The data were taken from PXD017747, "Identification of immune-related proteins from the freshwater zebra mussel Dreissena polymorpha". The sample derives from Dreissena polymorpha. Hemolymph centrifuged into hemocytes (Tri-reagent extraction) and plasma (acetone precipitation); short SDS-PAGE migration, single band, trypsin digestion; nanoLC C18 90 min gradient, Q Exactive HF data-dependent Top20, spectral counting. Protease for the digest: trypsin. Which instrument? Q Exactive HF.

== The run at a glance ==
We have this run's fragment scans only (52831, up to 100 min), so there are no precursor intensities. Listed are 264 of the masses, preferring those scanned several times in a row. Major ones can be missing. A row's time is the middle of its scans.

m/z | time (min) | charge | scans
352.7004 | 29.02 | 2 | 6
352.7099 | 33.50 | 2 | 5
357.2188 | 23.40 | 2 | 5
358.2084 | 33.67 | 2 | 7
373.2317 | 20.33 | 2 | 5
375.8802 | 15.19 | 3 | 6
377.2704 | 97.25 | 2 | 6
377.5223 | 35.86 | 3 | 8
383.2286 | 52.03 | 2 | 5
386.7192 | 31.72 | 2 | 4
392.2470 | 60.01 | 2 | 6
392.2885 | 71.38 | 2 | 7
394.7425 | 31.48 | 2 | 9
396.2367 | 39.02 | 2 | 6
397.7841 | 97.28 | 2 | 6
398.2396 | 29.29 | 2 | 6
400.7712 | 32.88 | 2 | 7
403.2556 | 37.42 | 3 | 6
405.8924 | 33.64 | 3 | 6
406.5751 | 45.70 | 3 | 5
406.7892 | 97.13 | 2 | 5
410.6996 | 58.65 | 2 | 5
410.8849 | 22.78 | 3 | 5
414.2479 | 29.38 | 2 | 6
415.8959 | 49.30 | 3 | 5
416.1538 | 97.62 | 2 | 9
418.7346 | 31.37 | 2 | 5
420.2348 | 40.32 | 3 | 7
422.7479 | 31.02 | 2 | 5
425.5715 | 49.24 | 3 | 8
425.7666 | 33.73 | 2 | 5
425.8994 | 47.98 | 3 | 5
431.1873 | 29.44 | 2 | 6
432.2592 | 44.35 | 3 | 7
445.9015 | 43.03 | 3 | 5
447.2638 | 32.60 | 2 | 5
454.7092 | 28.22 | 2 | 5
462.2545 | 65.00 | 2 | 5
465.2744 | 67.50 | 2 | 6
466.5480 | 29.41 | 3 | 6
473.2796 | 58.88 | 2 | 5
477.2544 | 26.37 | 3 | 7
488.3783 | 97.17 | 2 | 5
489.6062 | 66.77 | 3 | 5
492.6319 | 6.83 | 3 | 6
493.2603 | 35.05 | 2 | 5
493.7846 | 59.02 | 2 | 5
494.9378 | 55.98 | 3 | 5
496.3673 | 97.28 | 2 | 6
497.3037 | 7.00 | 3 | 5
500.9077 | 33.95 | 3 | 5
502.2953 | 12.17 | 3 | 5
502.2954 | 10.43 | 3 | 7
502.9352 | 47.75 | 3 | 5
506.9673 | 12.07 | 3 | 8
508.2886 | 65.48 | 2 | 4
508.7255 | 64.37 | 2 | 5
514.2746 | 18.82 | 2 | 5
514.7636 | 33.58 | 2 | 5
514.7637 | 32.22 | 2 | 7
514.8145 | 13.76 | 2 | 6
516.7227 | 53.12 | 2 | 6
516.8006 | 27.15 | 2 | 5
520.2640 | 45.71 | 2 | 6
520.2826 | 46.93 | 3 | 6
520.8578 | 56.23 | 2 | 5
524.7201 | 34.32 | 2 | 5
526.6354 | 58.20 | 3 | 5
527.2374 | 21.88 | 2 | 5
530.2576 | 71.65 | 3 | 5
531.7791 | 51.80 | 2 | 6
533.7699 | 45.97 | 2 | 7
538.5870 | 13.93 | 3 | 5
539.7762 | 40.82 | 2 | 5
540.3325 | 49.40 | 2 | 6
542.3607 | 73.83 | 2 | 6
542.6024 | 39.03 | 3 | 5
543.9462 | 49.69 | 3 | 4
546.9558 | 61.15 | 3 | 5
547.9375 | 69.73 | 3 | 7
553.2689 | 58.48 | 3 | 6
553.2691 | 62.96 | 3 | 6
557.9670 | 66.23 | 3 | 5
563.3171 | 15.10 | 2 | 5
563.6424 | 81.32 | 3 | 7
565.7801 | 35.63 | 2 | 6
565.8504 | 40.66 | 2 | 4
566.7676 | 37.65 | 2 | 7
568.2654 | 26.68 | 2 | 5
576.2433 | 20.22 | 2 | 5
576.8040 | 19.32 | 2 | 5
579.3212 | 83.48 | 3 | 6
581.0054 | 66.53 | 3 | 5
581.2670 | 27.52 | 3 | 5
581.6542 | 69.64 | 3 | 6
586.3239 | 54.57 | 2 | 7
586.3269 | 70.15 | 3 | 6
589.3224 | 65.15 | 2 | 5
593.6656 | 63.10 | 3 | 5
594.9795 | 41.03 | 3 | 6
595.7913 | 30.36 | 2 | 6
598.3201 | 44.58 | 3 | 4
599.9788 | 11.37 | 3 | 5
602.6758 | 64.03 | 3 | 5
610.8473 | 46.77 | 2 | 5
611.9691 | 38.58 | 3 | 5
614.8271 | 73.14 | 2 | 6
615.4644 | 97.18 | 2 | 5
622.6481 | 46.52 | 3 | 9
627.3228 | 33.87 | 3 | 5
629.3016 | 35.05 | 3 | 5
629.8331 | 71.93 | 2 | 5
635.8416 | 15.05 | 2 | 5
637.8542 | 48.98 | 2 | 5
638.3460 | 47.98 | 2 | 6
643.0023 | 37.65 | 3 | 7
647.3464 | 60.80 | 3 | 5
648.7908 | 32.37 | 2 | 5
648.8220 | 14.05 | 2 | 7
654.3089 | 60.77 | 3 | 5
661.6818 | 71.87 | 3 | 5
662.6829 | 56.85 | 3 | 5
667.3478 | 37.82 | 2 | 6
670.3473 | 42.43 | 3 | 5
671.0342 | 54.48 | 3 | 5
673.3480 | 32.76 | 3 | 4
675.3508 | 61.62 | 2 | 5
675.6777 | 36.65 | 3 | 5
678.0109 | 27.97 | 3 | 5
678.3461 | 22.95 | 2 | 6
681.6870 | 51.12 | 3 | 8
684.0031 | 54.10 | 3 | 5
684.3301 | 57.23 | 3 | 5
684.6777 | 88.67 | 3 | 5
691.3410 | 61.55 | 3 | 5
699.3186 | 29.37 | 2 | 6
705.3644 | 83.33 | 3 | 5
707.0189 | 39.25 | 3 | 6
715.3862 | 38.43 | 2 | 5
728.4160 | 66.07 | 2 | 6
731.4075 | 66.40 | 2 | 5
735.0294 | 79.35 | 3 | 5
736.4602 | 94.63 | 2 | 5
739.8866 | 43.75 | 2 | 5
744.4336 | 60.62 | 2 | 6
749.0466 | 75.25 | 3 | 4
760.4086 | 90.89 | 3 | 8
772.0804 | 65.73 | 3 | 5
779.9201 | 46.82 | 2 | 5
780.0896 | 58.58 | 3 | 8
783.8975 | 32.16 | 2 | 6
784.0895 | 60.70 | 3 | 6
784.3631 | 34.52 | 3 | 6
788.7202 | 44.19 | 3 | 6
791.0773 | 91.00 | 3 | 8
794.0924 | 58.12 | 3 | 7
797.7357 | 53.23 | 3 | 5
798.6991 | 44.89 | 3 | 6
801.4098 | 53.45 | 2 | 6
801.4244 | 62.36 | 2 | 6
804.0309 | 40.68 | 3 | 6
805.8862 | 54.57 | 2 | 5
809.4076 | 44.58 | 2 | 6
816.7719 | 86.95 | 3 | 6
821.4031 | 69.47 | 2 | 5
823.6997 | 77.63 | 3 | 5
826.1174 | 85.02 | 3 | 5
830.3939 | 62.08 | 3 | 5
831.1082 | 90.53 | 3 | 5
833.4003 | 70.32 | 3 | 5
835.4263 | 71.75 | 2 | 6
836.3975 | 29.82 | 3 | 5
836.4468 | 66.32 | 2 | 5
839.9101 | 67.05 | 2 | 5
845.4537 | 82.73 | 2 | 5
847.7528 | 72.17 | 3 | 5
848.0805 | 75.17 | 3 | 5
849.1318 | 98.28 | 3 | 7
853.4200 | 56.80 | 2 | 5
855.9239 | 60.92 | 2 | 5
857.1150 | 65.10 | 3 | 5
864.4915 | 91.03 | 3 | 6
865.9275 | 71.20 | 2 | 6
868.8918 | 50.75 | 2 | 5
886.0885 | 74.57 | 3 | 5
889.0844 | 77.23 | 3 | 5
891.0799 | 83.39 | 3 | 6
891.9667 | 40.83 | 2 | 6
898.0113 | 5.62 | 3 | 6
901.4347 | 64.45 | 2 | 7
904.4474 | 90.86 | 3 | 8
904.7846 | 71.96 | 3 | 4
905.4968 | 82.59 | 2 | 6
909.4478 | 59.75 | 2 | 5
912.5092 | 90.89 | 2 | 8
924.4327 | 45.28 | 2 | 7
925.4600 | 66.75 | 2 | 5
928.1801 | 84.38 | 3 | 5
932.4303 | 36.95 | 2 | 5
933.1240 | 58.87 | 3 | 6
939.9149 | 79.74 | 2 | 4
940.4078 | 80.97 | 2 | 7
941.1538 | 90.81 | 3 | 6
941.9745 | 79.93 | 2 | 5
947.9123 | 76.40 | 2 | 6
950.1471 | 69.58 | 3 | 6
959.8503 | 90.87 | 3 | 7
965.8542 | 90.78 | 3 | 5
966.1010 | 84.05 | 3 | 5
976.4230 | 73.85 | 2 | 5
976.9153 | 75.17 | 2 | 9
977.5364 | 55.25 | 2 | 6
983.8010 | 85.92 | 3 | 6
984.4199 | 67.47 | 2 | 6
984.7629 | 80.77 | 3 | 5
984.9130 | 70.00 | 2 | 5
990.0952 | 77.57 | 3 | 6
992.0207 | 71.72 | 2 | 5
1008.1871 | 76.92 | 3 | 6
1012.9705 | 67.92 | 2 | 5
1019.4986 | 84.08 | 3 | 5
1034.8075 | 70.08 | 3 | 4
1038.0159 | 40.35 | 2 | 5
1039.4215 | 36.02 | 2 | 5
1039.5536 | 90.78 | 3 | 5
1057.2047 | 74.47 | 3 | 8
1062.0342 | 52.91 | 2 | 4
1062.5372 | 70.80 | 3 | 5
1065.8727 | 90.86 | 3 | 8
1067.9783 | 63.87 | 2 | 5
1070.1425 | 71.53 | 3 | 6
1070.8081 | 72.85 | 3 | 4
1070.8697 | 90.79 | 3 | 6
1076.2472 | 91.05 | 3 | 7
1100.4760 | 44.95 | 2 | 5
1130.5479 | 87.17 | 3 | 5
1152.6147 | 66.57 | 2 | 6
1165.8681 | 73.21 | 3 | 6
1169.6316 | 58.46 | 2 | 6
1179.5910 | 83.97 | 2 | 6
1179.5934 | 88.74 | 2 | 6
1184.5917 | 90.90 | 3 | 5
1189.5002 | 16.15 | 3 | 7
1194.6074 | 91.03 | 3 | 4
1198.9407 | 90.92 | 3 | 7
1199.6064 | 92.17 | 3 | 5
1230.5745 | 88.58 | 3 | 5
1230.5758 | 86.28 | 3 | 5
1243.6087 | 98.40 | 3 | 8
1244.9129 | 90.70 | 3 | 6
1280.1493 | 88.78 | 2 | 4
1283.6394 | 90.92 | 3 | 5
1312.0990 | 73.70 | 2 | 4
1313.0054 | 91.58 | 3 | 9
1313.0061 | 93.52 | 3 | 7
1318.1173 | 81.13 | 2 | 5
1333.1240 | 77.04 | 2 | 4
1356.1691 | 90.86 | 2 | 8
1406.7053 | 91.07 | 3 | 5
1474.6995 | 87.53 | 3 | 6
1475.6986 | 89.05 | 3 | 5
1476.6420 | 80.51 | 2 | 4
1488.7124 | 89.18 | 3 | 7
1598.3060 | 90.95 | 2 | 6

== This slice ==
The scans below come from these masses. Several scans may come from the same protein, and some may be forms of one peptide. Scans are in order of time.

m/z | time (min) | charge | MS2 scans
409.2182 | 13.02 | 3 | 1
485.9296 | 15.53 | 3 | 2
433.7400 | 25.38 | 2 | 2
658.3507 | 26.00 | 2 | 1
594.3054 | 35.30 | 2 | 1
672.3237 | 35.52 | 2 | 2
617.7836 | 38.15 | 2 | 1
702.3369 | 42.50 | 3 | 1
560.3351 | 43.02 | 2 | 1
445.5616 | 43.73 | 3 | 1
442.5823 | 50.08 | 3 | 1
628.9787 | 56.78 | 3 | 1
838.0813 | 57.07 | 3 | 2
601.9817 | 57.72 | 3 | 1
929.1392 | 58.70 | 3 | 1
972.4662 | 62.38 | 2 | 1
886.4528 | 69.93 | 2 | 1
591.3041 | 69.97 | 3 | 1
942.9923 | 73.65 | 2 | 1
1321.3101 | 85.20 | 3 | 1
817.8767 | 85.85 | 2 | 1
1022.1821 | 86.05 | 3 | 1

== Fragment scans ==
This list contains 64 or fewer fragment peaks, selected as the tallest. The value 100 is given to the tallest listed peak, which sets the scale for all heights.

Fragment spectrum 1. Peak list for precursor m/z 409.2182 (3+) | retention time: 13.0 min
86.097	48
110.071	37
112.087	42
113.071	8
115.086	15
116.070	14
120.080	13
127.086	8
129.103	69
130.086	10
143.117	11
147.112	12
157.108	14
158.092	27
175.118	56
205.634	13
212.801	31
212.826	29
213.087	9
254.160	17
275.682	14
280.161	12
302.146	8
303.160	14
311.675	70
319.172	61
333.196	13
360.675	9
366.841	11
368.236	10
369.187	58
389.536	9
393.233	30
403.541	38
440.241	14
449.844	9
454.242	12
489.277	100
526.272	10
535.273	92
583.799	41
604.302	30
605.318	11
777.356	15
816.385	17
Best match: RPRPDDGLSGR
Confidence in the match: 99%
Source protein: Uncharacterized protein (DPMN_134819, A0A9D4FWC0)
Marked peaks: {"y1": 175.118, "y3": 319.172, "y5": 489.277, "y6": 604.302, "y8": 816.385, "y10^2+": 535.273, "b2": 254.160, "b3^2+": 205.634, "b5^2+": 311.675, "b6^2+": 369.187, "b8^2+": 454.242, "b10^2+": 526.272, "y1-18": 157.108, "y1-17": 158.092, "y3-17": 302.146, "b3-17": 393.233, "b5-17": 605.318, "b5-17^2+": 303.160, "b6-17^2+": 360.675, "b7-17": 777.356, "p-17^3+": 403.541, "int PD": 213.087, "immonium L/I": 86.097, "immonium R-17": 112.087}

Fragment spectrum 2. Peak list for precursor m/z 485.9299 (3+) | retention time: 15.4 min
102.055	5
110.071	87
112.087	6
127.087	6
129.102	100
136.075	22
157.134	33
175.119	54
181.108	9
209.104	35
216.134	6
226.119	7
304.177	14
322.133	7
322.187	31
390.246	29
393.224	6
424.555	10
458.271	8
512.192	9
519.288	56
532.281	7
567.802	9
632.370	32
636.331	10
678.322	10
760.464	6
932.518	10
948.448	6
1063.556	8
Best match: AIHAMGDKIESKR
Confidence in the match: 99%
Source protein: Propionyl-CoA carboxylase alpha chain, mitochondrial (DPMN_138067, A0A9D4JEA1)
Marked peaks: {"y1": 175.119, "y3": 390.246, "y4": 519.288, "y5": 632.370, "y6": 760.464, "y8": 932.518, "y9": 1063.556, "y9^2+": 532.281, "y10^2+": 567.802, "y11^2+": 636.331, "y11^3+": 424.555, "b3": 322.187, "b4": 393.224, "b3-18": 304.177, "a2": 157.134, "int HA-28": 181.108, "int HA": 209.104, "int SK": 216.134, "immonium E": 102.055, "immonium H": 110.071, "immonium R-17": 112.087}

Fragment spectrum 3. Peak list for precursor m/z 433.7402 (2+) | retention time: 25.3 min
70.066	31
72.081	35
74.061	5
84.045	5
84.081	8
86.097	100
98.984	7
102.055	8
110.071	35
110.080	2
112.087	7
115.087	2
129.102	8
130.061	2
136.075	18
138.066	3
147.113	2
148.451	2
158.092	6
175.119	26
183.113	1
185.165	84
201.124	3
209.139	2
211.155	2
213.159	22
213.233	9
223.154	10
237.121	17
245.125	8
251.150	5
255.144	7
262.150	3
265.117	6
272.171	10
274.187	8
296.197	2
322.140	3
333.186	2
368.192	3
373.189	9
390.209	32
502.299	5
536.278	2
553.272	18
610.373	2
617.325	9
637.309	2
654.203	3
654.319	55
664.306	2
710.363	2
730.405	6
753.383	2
Best match: LVTYGASR
Confidence in the match: 99%
Source protein: Propionyl-CoA carboxylase alpha chain, mitochondrial (DPMN_138067, A0A9D4JEA1)
Marked peaks: {"y1": 175.119, "y2": 262.150, "y3": 333.186, "y4": 390.209, "y5": 553.272, "y6": 654.319, "y7": 753.383, "b2": 213.159, "y1-17": 158.092, "y2-17": 245.125, "y7-18^2+": 368.192, "b3-18": 296.197, "a2": 185.165, "int VT-18": 183.113, "int VT": 201.124, "int TY-28": 237.121, "int TY": 265.117, "int TYG": 322.140, "immonium V": 72.081, "immonium T": 74.061, "immonium L/I": 86.097, "immonium R-17": 112.087, "immonium Y": 136.075}

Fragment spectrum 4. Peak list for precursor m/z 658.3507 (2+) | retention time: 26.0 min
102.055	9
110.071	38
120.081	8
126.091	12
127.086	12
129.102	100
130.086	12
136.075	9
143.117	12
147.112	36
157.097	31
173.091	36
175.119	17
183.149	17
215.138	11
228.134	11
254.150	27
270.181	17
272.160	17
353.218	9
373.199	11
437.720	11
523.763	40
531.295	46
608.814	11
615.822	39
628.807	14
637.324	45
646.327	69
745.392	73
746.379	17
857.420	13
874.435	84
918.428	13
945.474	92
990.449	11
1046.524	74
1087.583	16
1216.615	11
Best match: VGLTAEVDNNRK
Confidence in the match: 99%
Source protein: Uncharacterized protein (DPMN_027211, A0A9D4RFA4)
Marked peaks: {"y1": 147.112, "y4": 531.295, "y5": 646.327, "y6": 745.392, "y6^2+": 373.199, "y7": 874.435, "y7^2+": 437.720, "y8": 945.474, "y9": 1046.524, "y9^2+": 523.763, "y11": 1216.615, "y11^2+": 608.814, "b2": 157.097, "b3": 270.181, "y1-17": 130.086, "y7-17": 857.420, "b4-18": 353.218, "a2": 129.102, "int TA": 173.091, "int LT": 215.138, "int GLT-18": 254.150, "int GLT": 272.160, "immonium E": 102.055}

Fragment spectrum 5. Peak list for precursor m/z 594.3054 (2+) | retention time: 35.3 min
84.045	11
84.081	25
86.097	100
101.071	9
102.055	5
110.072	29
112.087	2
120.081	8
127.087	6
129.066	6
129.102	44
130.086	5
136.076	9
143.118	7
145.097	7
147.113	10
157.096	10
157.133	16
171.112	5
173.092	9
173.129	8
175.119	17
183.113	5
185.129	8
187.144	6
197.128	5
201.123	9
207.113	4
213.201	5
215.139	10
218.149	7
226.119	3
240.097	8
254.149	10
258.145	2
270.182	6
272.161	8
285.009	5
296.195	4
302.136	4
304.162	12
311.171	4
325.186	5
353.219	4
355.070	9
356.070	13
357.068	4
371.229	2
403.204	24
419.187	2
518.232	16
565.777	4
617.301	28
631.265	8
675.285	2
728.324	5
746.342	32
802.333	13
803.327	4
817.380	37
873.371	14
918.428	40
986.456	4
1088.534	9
Relative to scan 4, this peptide measures about 128.09 Da lighter. The peaks in common include that scan's b2 and b3. Moved by the same mass: that scan's y4 to 403.204 (y3 here), y5 to 518.232 (y4 here), y6 to 617.301 (y5 here), y7 to 746.342 (y6 here), y8 to 817.380 (y7 here).
Best match: VGLTAEVDNNR
Confidence in the match: 99%
Source protein: Uncharacterized protein (DPMN_027211, A0A9D4RFA4)
Marked peaks: {"y1": 175.119, "y3": 403.204, "y4": 518.232, "y5": 617.301, "y6": 746.342, "y7": 817.380, "y8": 918.428, "y10": 1088.534, "b2": 157.096, "b3": 270.182, "b4": 371.229, "b4-18": 353.219, "a2": 129.102, "int GL-28": 143.118, "int TA-28": 145.097, "int GL": 171.112, "int TA": 173.092, "int LT-28": 187.144, "int LT-18": 197.128, "int LT": 215.139, "int GLT-18": 254.149, "int GLT": 272.161, "int TAE": 302.136, "immonium E-18": 84.045, "immonium L/I": 86.097, "immonium E": 102.055, "immonium R-17": 112.087}

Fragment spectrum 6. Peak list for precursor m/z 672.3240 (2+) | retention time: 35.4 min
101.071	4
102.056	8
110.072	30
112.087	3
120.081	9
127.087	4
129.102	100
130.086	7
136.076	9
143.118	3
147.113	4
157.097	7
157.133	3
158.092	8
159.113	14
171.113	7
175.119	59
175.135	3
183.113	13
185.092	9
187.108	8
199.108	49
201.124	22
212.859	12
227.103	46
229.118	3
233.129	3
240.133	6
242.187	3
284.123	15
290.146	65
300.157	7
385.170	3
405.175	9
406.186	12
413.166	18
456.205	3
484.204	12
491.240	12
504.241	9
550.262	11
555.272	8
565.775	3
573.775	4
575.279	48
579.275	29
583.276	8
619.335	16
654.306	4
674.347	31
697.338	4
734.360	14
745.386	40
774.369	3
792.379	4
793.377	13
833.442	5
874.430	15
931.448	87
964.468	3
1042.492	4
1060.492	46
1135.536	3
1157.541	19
Best match: VSPEGEAVAVDDR
Confidence in the match: 99%
Source protein: Uncharacterized protein (DPMN_027211, A0A9D4RFA4)
Marked peaks: {"y1": 175.119, "y2": 290.146, "y3": 405.175, "y4": 504.241, "y5": 575.279, "y6": 674.347, "y7": 745.386, "y8": 874.430, "y9": 931.448, "y10": 1060.492, "y11": 1157.541, "y11^2+": 579.275, "b2": 187.108, "y1-17": 158.092, "a2": 159.113, "int AV-28": 143.118, "int SP-28": 157.097, "int AV": 171.113, "int SP": 185.092, "int PE-28": 199.108, "int PE": 227.103, "int PEG": 284.123, "int EAV": 300.157, "int PEGE": 413.166, "int PEGEA": 484.204, "int PEGEAV": 583.276, "immonium E": 102.056, "immonium R-17": 112.087}

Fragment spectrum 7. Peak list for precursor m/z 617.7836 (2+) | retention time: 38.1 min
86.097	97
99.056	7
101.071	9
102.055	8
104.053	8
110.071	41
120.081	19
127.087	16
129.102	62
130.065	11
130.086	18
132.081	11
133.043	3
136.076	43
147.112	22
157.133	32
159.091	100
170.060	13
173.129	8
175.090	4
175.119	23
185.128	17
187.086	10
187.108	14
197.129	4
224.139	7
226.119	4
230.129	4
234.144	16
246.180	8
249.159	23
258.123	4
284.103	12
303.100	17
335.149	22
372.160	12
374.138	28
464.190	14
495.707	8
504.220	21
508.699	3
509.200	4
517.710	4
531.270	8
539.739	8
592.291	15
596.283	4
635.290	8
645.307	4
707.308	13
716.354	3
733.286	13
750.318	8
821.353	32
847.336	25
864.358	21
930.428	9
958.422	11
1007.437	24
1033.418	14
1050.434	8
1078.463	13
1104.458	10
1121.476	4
Best match: IAWNDK(carb)EC(cam)R
Confidence in the match: 90%
Source protein: Propionyl-CoA carboxylase alpha chain, mitochondrial (DPMN_138067, A0A9D4JEA1)
Marked peaks: {"y1": 175.119, "y2": 335.149, "y3": 464.190, "y4": 635.290, "y5": 750.318, "y6": 864.358, "y7": 1050.434, "y8": 1121.476, "b2": 185.128, "y5-17": 733.286, "y6-17": 847.336, "y7-17": 1033.418, "y8-17": 1104.458, "a2": 157.133, "immonium L/I": 86.097, "immonium E": 102.055, "immonium C(cam)": 133.043, "immonium W": 159.091}

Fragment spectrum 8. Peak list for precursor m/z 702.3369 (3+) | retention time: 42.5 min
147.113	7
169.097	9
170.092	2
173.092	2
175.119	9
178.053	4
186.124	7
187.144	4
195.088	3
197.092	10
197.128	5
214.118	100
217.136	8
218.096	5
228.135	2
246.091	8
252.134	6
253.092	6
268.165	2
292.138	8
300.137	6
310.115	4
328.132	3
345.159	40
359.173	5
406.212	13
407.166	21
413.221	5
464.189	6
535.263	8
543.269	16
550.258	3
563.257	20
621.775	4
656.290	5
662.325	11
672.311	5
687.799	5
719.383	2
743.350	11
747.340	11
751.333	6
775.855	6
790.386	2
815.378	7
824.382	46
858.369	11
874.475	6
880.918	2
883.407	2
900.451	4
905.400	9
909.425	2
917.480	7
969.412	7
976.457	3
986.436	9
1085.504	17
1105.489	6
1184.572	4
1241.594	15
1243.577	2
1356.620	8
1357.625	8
Best match: VNMIPGHDGVVQDAEHC(cam)VK
Confidence in the match: 99%
Source protein: Propionyl-CoA carboxylase alpha chain, mitochondrial (DPMN_138067, A0A9D4JEA1)
Marked peaks: {"y1": 147.113, "y3": 406.212, "y4": 543.269, "y5": 672.311, "y6": 743.350, "y7": 858.369, "y8": 986.436, "y9": 1085.504, "y10": 1184.572, "y11": 1241.594, "y12": 1356.620, "y13^2+": 747.340, "y14^2+": 775.855, "y15^2+": 824.382, "y16^2+": 880.918, "b2": 214.118, "b3": 345.159, "y8-17": 969.412, "y15-18^2+": 815.378, "b2-17": 197.092, "b3-17": 328.132, "a2": 186.124, "int GH": 195.088, "int NM-28": 218.096, "int VQ": 228.135, "int NM": 246.091, "int HD": 253.092, "int IPG": 268.165, "int PGH": 292.138, "int GHD": 310.115, "int NMI": 359.173, "int PGHD": 407.166, "int PGHDG": 464.189, "int PGHDGV": 563.257, "y12 isotope": 1357.625}

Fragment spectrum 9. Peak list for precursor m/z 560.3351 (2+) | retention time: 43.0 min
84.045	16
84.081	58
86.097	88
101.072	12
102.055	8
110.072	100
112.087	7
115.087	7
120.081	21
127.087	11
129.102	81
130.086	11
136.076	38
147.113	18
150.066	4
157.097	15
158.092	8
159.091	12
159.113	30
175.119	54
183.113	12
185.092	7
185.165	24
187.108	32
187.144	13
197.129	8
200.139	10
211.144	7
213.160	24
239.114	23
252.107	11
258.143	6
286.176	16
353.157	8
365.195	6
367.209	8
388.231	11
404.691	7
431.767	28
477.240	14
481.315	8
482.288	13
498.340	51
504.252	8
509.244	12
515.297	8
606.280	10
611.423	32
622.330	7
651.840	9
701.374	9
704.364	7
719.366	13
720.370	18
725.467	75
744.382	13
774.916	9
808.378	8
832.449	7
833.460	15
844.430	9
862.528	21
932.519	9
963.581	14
Best match: GVTHNIPLLR
Confidence in the match: 99%
Source protein: Propionyl-CoA carboxylase alpha chain, mitochondrial (DPMN_138067, A0A9D4JEA1)
Marked peaks: {"y1": 175.119, "y4": 498.340, "y5": 611.423, "y6": 725.467, "y7": 862.528, "y7^2+": 431.767, "y8": 963.581, "y8^2+": 482.288, "b2": 157.097, "b3": 258.143, "b5": 509.244, "b6": 622.330, "y1-17": 158.092, "y4-17": 481.315, "b7-18": 701.374, "a2": 129.102, "int IP": 211.144, "int TH": 239.114, "int HN": 252.107, "int THN": 353.157, "int HNI": 365.195, "immonium L/I": 86.097, "immonium H": 110.072, "immonium R-17": 112.087}

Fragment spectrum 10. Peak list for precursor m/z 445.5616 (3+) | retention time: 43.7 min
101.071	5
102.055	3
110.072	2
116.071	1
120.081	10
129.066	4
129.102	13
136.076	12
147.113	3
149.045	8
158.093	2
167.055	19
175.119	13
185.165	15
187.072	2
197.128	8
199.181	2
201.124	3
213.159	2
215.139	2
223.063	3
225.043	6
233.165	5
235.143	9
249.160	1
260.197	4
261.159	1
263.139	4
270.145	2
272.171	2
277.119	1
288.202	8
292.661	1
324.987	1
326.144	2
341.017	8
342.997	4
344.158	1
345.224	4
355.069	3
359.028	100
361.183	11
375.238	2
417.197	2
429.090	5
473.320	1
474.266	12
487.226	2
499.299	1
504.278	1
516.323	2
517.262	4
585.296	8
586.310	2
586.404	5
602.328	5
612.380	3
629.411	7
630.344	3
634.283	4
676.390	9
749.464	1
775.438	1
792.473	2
Best match: DNKFEVQIGER
Confidence in the match: 99%
Source protein: Propionyl-CoA carboxylase alpha chain, mitochondrial (DPMN_138067, A0A9D4JEA1)
Marked peaks: {"y1": 175.119, "y3": 361.183, "y4": 474.266, "y5": 602.328, "b5": 634.283, "y1-17": 158.093, "y3-17": 344.158, "y5-17": 585.296, "y5-18^2+": 292.661, "b4-18": 487.226, "immonium Q": 101.071, "immonium E": 102.055, "immonium F": 120.081}

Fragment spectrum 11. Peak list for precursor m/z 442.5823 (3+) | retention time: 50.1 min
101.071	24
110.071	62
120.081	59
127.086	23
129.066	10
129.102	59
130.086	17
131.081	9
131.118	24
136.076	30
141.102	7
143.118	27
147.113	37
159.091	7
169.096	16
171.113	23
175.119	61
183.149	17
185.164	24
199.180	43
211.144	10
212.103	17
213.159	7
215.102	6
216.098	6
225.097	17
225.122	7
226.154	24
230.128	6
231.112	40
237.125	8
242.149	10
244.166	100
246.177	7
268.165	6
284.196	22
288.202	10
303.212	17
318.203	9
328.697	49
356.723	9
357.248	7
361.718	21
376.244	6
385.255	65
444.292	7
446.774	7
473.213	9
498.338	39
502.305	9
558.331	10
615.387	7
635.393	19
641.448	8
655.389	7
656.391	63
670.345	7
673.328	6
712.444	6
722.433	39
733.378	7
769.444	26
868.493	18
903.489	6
Best match: QFSAGISHLPLR
Confidence in the match: 99%
Source protein: Bifunctional purine biosynthesis protein ATIC (DPMN_079400, A0A9D4BQ13)
Marked peaks: {"y1": 175.119, "y2": 288.202, "y3": 385.255, "y4": 498.338, "y5": 635.393, "y5^2+": 318.203, "y6": 722.433, "y6^2+": 361.718, "y8^2+": 446.774, "b5-18": 473.213, "b7-18": 673.328, "a1": 101.071, "int SAG": 216.098, "int AGI": 242.149, "immonium H": 110.071, "immonium F": 120.081}

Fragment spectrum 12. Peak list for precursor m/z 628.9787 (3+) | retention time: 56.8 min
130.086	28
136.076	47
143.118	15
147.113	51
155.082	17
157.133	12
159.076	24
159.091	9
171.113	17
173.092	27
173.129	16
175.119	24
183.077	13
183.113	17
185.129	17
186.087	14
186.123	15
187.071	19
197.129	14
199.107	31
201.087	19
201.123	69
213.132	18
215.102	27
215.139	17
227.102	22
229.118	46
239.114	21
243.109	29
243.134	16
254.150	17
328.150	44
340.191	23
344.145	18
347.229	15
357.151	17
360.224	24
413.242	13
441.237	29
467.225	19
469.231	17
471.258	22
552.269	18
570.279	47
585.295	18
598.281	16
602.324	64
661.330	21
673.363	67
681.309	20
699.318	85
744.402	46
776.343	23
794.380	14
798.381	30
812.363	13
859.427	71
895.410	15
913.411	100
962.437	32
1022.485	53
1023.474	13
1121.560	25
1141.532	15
Best match: TPELEEVDIDAANQNVK
Confidence in the match: 98%
Source protein: Uncharacterized protein (DPMN_027211, A0A9D4RFA4)
Marked peaks: {"y1": 147.113, "y3": 360.224, "y5": 602.324, "y6": 673.363, "y7": 744.402, "y8": 859.427, "b2": 199.107, "b3": 328.150, "b4": 441.237, "b5": 570.279, "b6": 699.318, "b7": 798.381, "b8": 913.411, "b10": 1141.532, "y1-17": 130.086, "y4-17": 471.258, "y5-17": 585.295, "b5-18": 552.269, "b6-18": 681.309, "b8-18": 895.410, "a2": 171.113, "a4": 413.242, "int DA-28": 159.076, "int AN": 186.087, "int DA": 187.071, "int EV-28": 201.123, "int VD": 215.102, "int EL-28": 215.139, "int PE": 227.102, "int EV": 229.118, "int NQ": 243.109, "int EL": 243.134, "int EVD": 344.145, "int NQN": 357.151, "int PELE": 469.231}

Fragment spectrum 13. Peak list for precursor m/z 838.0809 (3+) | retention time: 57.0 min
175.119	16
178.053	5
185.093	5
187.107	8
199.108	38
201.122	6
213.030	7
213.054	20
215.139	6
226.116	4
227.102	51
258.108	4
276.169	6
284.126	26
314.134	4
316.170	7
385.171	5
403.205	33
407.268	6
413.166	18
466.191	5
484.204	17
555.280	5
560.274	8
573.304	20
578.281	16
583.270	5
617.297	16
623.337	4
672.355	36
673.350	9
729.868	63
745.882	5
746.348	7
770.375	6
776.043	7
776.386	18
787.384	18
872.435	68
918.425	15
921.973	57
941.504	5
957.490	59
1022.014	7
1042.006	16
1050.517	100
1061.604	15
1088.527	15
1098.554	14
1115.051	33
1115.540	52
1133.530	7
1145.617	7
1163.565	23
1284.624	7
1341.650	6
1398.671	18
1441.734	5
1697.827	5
Compared with scan 6, the neutral mass is about 1168.59 Da heavier. The peaks in common include scan 6's b2 and y1. Shifted by that mass, divided by the ion's charge: scan 6's y11^2+ to 1163.565 (y22^2+ here).
Best match: VSPEGEAVAVDDRVGLTAEVDNNR
Confidence in the match: 99%
Source protein: Uncharacterized protein (DPMN_027211, A0A9D4RFA4)
Marked peaks: {"y1": 175.119, "y3": 403.205, "y5": 617.297, "y6": 746.348, "y8": 918.425, "y10": 1088.527, "y12^2+": 672.355, "y13^2+": 729.868, "y14^2+": 787.384, "y16^2+": 872.435, "y17^2+": 921.973, "y18^2+": 957.490, "y19^2+": 1022.014, "y20^2+": 1050.517, "y21^2+": 1115.051, "y22^2+": 1163.565, "y22^3+": 776.043, "b2": 187.107, "y20-17^2+": 1042.006, "int SP": 185.093, "int PE-28": 199.108, "int LT": 215.139, "int PE": 227.102, "int GEA": 258.108, "int PEG": 284.126, "int SPE": 314.134, "int PEGE": 413.166, "int PEGEA": 484.204, "int PEGEAV": 583.270}

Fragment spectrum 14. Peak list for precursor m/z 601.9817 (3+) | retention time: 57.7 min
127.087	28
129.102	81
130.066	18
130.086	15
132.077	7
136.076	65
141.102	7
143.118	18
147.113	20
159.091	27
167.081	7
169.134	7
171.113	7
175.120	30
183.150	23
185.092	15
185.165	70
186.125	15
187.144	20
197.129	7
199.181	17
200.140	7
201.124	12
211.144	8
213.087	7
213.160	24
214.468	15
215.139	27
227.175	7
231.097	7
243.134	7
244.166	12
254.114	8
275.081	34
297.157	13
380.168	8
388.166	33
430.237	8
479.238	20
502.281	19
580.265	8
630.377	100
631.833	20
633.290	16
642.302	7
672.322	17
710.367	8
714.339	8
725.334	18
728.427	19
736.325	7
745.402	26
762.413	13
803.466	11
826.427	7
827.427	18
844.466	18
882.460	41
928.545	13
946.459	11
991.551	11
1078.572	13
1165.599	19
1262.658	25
Best match: VLEEAPSSFVDPVMRK
Confidence in the match: 99%
Source protein: Propionyl-CoA carboxylase alpha chain, mitochondrial (DPMN_138067, A0A9D4JEA1)
Marked peaks: {"y1": 147.113, "y5": 630.377, "y6": 745.402, "y7": 844.466, "y9": 1078.572, "y10": 1165.599, "y11": 1262.658, "y11^2+": 631.833, "b2": 213.160, "y1-18": 129.102, "y1-17": 130.086, "a2": 185.165, "int PSSFVD": 633.290}

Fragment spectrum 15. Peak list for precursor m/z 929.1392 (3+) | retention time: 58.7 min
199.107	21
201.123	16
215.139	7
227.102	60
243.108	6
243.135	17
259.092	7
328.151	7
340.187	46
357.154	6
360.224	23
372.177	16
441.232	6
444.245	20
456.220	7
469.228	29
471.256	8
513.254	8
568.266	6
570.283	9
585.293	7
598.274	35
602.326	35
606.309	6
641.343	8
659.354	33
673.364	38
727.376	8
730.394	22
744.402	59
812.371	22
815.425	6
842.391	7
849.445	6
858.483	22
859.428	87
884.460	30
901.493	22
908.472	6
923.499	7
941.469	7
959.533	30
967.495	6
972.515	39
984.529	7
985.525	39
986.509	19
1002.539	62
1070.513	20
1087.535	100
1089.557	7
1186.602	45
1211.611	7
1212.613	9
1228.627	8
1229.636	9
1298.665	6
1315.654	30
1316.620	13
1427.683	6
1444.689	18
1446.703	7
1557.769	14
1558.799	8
Against scan 12, this peptide measures about 900.48 Da heavier. Shared peaks include scan 12's y3, y5, y6, y7 and y8. Shifted by that mass: that scan's b3 to 1228.627 (b11 here).
Best match: KAQMTVAK(carb)TPELEEVDIDAANQNVK
Confidence in the match: 90%
Source protein: Uncharacterized protein (DPMN_027211, A0A9D4RFA4)
Marked peaks: {"y3": 360.224, "y5": 602.326, "y6": 673.364, "y7": 744.402, "y8": 859.428, "y9": 972.515, "y10": 1087.535, "y11": 1186.602, "y12": 1315.654, "y13": 1444.689, "y14": 1557.769, "b6": 659.354, "b7": 730.394, "b8": 901.493, "b9": 1002.539, "b11": 1228.627, "y4-17": 471.256, "y5-17": 585.293, "y7-17": 727.376, "y8-17": 842.391, "y10-17": 1070.513, "y13-17": 1427.683, "b4-18": 441.232, "b6-18": 641.343, "b8-17": 884.460, "b9-18": 984.529, "b9-17": 985.525, "b11-17": 1211.611, "b11-17^2+": 606.309, "int TP": 199.107, "int TV": 201.123, "int EL-28": 215.139, "int PE": 227.102, "int NQ": 243.108, "int EL": 243.135, "int EE": 259.092, "int TPE": 328.151, "int PEL": 340.187, "int NQN": 357.154, "int ELE": 372.177, "int NQNV": 456.220, "int PELE": 469.228, "int PELEE": 598.274, "b11-17 isotope": 1212.613, "b11 isotope": 1229.636}

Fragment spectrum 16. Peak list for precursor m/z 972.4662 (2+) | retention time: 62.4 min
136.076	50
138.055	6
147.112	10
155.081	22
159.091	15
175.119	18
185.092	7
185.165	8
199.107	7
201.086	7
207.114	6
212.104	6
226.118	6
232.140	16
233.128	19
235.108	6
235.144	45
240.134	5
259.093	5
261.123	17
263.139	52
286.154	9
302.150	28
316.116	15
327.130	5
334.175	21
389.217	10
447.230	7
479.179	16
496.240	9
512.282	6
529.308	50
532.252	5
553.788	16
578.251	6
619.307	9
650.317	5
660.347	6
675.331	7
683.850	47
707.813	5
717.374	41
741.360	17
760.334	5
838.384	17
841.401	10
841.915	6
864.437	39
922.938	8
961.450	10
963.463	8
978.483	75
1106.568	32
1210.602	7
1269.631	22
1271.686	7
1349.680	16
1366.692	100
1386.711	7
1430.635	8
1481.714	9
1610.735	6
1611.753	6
Best match: VYAEDPYKNFGMPSIGR
Confidence in the match: 99%
Source protein: Propionyl-CoA carboxylase alpha chain, mitochondrial (DPMN_138067, A0A9D4JEA1)
Marked peaks: {"y1": 175.119, "y2": 232.140, "y5": 529.308, "y6": 660.347, "y7": 717.374, "y8": 864.437, "y9": 978.483, "y10": 1106.568, "y10^2+": 553.788, "y11": 1269.631, "y12": 1366.692, "y12^2+": 683.850, "y13": 1481.714, "y13^2+": 741.360, "y15^2+": 841.401, "y16^2+": 922.938, "b2": 263.139, "b3": 334.175, "b5": 578.251, "y5-17": 512.282, "y9-17": 961.450, "y12-17": 1349.680, "y12-17^2+": 675.331, "a2": 235.144, "p-18^2+": 963.463, "int PS": 185.092, "int AE": 201.086, "int YA-28": 207.114, "int PY-28": 233.128, "int YA": 235.108, "int PY": 261.123, "int AED": 316.116, "int PYK": 389.217, "int YAED": 479.179, "immonium Y": 136.076}

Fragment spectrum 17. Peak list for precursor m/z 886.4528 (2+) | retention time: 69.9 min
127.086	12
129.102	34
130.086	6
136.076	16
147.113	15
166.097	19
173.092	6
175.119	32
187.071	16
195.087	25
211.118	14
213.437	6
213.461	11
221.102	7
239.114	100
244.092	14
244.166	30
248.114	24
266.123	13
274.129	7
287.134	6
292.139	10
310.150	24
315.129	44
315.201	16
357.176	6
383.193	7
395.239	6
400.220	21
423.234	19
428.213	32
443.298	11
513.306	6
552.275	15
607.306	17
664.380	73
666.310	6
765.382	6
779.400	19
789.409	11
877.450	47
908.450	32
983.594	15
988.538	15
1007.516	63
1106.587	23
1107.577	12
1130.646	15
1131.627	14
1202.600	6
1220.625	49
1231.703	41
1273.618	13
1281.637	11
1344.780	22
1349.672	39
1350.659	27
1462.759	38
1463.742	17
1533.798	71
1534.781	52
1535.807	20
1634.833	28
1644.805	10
Best match: HTALENVVEDYAGVVR
Confidence in the match: 99%
Source protein: Uncharacterized protein (DPMN_109506, A0A9D4KAP8)
Marked peaks: {"y1": 175.119, "y6": 664.380, "y7": 779.400, "y8": 908.450, "y9": 1007.516, "y10": 1106.587, "y11": 1220.625, "y12": 1349.672, "y13": 1462.759, "y14": 1533.798, "y15": 1634.833, "b2": 239.114, "b3": 310.150, "b4": 423.234, "b5": 552.275, "b6": 666.310, "b7": 765.382, "y11-18": 1202.600, "b2-18": 221.102, "b3-18": 292.139, "a2": 211.118, "a4": 395.239, "p-18^2+": 877.450, "int TA": 173.092, "int EN": 244.092, "int LEN": 357.176, "immonium Y": 136.076}
Another precursor seems to contribute: AGGEILTFDQLALKAPK (2+, m/z 886.50): y1 147.113, y2 244.166, b4 315.129, y3 315.201, b5 428.213, y4 443.298, b8 789.409, y11 1231.703, y12 1344.780

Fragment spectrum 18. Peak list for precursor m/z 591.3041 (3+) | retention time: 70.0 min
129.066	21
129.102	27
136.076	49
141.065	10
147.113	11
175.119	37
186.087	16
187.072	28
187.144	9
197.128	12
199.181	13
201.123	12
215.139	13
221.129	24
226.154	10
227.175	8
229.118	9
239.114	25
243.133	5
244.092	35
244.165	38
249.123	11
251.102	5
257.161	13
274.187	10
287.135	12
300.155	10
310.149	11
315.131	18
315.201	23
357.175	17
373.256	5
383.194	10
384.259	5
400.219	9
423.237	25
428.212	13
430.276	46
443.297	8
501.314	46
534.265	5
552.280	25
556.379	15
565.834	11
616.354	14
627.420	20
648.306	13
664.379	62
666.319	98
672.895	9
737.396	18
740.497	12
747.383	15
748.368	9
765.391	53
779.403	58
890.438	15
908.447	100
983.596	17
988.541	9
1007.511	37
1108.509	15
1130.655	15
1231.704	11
Same neutral mass as scan 17, at another charge and at about the same time. Shared peaks include that scan's b5, b6, b7, y1, y6, y7, y8 and y9.
Best match: HTALENVVEDYAGVVR
Confidence in the match: 99%
Source protein: Uncharacterized protein (DPMN_109506, A0A9D4KAP8)
Marked peaks: {"y1": 175.119, "y2": 274.187, "y3": 373.256, "y4": 430.276, "y5": 501.314, "y6": 664.379, "y7": 779.403, "y8": 908.447, "y9": 1007.511, "b2": 239.114, "b3": 310.149, "b4": 423.237, "b5": 552.280, "b6": 666.319, "b7": 765.391, "b7^2+": 383.194, "b10": 1108.509, "y2-17": 257.161, "y8-18": 890.438, "b5-18": 534.265, "b6-18": 648.306, "b7-18": 747.383, "b7-17": 748.368, "a7": 737.396, "int VE-28": 201.123, "int LE-28": 215.139, "int VE": 229.118, "int LE": 243.133, "int EN": 244.092, "int LEN": 357.175, "immonium Y": 136.076}
Another precursor seems to contribute: AGGEILTFDQLALKAPK (3+, m/z 591.34): b2 129.066, y1 147.113, b3 186.087, y2 244.165, b4 315.131, y3 315.201, b5 428.212, y4 443.297, y5 556.379, y6 627.420, y7 740.497, y10 1130.655, y11 1231.704

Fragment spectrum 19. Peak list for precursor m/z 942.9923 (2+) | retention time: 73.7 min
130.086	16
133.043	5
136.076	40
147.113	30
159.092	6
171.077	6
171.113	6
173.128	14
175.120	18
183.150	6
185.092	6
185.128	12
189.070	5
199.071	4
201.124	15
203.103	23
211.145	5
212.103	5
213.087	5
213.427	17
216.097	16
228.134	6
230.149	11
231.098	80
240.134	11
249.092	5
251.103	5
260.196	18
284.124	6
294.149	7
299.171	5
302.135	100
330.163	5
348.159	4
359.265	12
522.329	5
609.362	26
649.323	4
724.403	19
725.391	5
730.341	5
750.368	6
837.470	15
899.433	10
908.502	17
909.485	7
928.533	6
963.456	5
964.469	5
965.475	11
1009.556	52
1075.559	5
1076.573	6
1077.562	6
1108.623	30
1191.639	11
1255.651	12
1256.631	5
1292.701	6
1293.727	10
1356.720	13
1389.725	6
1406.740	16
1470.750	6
Best match: TEALNTM(ox)VTALDSYVIK
Confidence in the match: 90%
Source protein: Propionyl-CoA carboxylase alpha chain, mitochondrial (DPMN_138067, A0A9D4JEA1)
Marked peaks: {"y1": 147.113, "y2": 260.196, "y3": 359.265, "y4": 522.329, "y5": 609.362, "y7": 837.470, "y8": 908.502, "y9": 1009.556, "y10": 1108.623, "y11": 1255.651, "y13": 1470.750, "b2": 231.098, "b3": 302.135, "y1-17": 130.086, "y12-64": 1292.701, "b2-18": 213.087, "b3-18": 284.124, "a2": 203.103, "int VT-28": 173.128, "int AL": 185.128, "int VT": 201.124, "int NT": 216.097, "int LN": 228.134, "int TM(ox)": 249.092, "int SY": 251.103, "int ALN": 299.171, "int TM(ox)V": 348.159, "immonium Y": 136.076}

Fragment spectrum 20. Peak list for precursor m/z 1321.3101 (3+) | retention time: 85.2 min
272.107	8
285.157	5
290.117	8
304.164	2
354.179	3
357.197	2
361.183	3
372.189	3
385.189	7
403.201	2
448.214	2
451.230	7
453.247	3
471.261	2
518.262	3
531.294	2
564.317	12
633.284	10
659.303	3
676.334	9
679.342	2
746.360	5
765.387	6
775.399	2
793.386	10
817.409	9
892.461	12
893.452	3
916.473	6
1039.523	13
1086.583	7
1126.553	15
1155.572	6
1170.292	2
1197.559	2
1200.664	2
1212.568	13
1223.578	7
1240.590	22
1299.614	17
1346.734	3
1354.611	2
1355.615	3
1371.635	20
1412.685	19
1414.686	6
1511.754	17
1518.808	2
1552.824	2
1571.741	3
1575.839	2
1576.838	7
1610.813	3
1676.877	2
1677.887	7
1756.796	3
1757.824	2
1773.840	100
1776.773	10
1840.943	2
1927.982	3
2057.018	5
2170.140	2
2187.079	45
Best match: none found

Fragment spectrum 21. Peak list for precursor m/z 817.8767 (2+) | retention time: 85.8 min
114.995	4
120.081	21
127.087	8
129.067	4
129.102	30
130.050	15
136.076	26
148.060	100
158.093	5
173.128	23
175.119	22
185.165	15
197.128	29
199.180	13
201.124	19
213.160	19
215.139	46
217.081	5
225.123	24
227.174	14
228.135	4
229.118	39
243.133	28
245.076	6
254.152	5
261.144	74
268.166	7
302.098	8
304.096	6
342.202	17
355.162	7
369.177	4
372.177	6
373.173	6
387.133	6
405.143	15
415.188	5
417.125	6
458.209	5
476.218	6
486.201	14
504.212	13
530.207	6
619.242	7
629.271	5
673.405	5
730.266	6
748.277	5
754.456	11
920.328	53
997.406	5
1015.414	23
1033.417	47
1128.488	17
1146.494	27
Best match: MGDTVDEGDILVELE
Confidence in the match: 99%
Source protein: Propionyl-CoA carboxylase alpha chain, mitochondrial (DPMN_138067, A0A9D4JEA1)
Marked peaks: {"y1": 148.060, "y2": 261.144, "b3": 304.096, "b4": 405.143, "b5": 504.212, "b6": 619.242, "b7": 748.277, "b9": 920.328, "b10": 1033.417, "b11": 1146.494, "y1-18": 130.050, "y2-18": 243.133, "y3-18": 372.177, "b4-18": 387.133, "b5-18": 486.201, "b7-18": 730.266, "b11-18": 1128.488, "a5": 476.218, "int TV-28": 173.128, "int LV-28": 185.165, "int IL-28": 199.180, "int TV": 201.124, "int LV": 213.160, "int DT": 217.081, "int IL": 227.174, "int DI": 229.118, "int DE": 245.076, "int DEG": 302.098, "int DIL": 342.202, "int GDTV": 373.173, "int DEGD": 417.125}

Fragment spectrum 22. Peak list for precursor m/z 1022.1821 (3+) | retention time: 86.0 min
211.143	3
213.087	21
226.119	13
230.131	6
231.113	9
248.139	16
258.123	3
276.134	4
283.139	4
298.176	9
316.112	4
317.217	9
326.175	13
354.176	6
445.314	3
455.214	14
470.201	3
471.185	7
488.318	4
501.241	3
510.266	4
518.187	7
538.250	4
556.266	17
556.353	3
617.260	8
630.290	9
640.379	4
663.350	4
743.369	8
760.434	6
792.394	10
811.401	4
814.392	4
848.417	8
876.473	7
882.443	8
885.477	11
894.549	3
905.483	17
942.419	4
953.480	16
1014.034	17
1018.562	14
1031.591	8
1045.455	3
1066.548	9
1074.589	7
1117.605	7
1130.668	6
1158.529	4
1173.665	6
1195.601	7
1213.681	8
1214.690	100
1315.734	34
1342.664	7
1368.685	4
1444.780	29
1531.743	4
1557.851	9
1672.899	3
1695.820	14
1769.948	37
Best match: no reliable match

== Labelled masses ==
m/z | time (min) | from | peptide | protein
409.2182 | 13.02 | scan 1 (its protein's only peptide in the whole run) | RPRPDDGLSGR | Uncharacterized protein (A0A9D4FWC0) (rests on one peptide)
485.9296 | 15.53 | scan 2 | AIHAMGDKIESKR | Propionyl-CoA carboxylase alpha chain, mitochondrial (A0A9D4JEA1)
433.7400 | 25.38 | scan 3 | LVTYGASR | Propionyl-CoA carboxylase alpha chain, mitochondrial (A0A9D4JEA1)
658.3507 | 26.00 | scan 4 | VGLTAEVDNNRK | Uncharacterized protein (A0A9D4RFA4)
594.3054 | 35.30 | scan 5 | VGLTAEVDNNR | Uncharacterized protein (A0A9D4RFA4)
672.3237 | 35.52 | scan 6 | VSPEGEAVAVDDR | Uncharacterized protein (A0A9D4RFA4)
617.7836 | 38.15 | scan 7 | IAWNDK(carb)EC(cam)R | Propionyl-CoA carboxylase alpha chain, mitochondrial (A0A9D4JEA1)
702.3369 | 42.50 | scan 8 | VNMIPGHDGVVQDAEHC(cam)VK | Propionyl-CoA carboxylase alpha chain, mitochondrial (A0A9D4JEA1)
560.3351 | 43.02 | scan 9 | GVTHNIPLLR | Propionyl-CoA carboxylase alpha chain, mitochondrial (A0A9D4JEA1)
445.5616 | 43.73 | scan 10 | DNKFEVQIGER | Propionyl-CoA carboxylase alpha chain, mitochondrial (A0A9D4JEA1)
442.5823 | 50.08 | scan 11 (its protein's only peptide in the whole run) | QFSAGISHLPLR | Bifunctional purine biosynthesis protein ATIC (A0A9D4BQ13) (rests on one peptide)
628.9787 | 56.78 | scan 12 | TPELEEVDIDAANQNVK | Uncharacterized protein (A0A9D4RFA4)
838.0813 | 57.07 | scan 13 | VSPEGEAVAVDDRVGLTAEVDNNR | Uncharacterized protein (A0A9D4RFA4)
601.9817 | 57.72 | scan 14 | VLEEAPSSFVDPVMRK | Propionyl-CoA carboxylase alpha chain, mitochondrial (A0A9D4JEA1)
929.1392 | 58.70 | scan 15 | KAQMTVAK(carb)TPELEEVDIDAANQNVK | Uncharacterized protein (A0A9D4RFA4)
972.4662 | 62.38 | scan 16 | VYAEDPYKNFGMPSIGR | Propionyl-CoA carboxylase alpha chain, mitochondrial (A0A9D4JEA1)
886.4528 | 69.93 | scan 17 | HTALENVVEDYAGVVR | Uncharacterized protein (A0A9D4KAP8)
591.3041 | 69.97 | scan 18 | HTALENVVEDYAGVVR | Uncharacterized protein (A0A9D4KAP8)
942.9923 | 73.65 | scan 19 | TEALNTM(ox)VTALDSYVIK | Propionyl-CoA carboxylase alpha chain, mitochondrial (A0A9D4JEA1)
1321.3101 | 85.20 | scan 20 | unlabelled | -
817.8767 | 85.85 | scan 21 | MGDTVDEGDILVELE | Propionyl-CoA carboxylase alpha chain, mitochondrial (A0A9D4JEA1)
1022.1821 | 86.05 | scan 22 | unlabelled | -

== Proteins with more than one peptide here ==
- Scans 2, 3, 7, 8, 9, 10, 14, 16, 19 and 21: 10 peptides of Propionyl-CoA carboxylase alpha chain, mitochondrial (DPMN_138067, A0A9D4JEA1). These scans cover residues 141-153, 160-178, 202-210, 270-285, 371-387, 423-457, 549-559 and 685-699 of its 699 residues.
- Scans 4, 5, 6, 12, 13 and 15: 6 peptides of Uncharacterized protein (DPMN_027211, A0A9D4RFA4). These scans cover residues 76-100 and 104-128 of its 147 residues.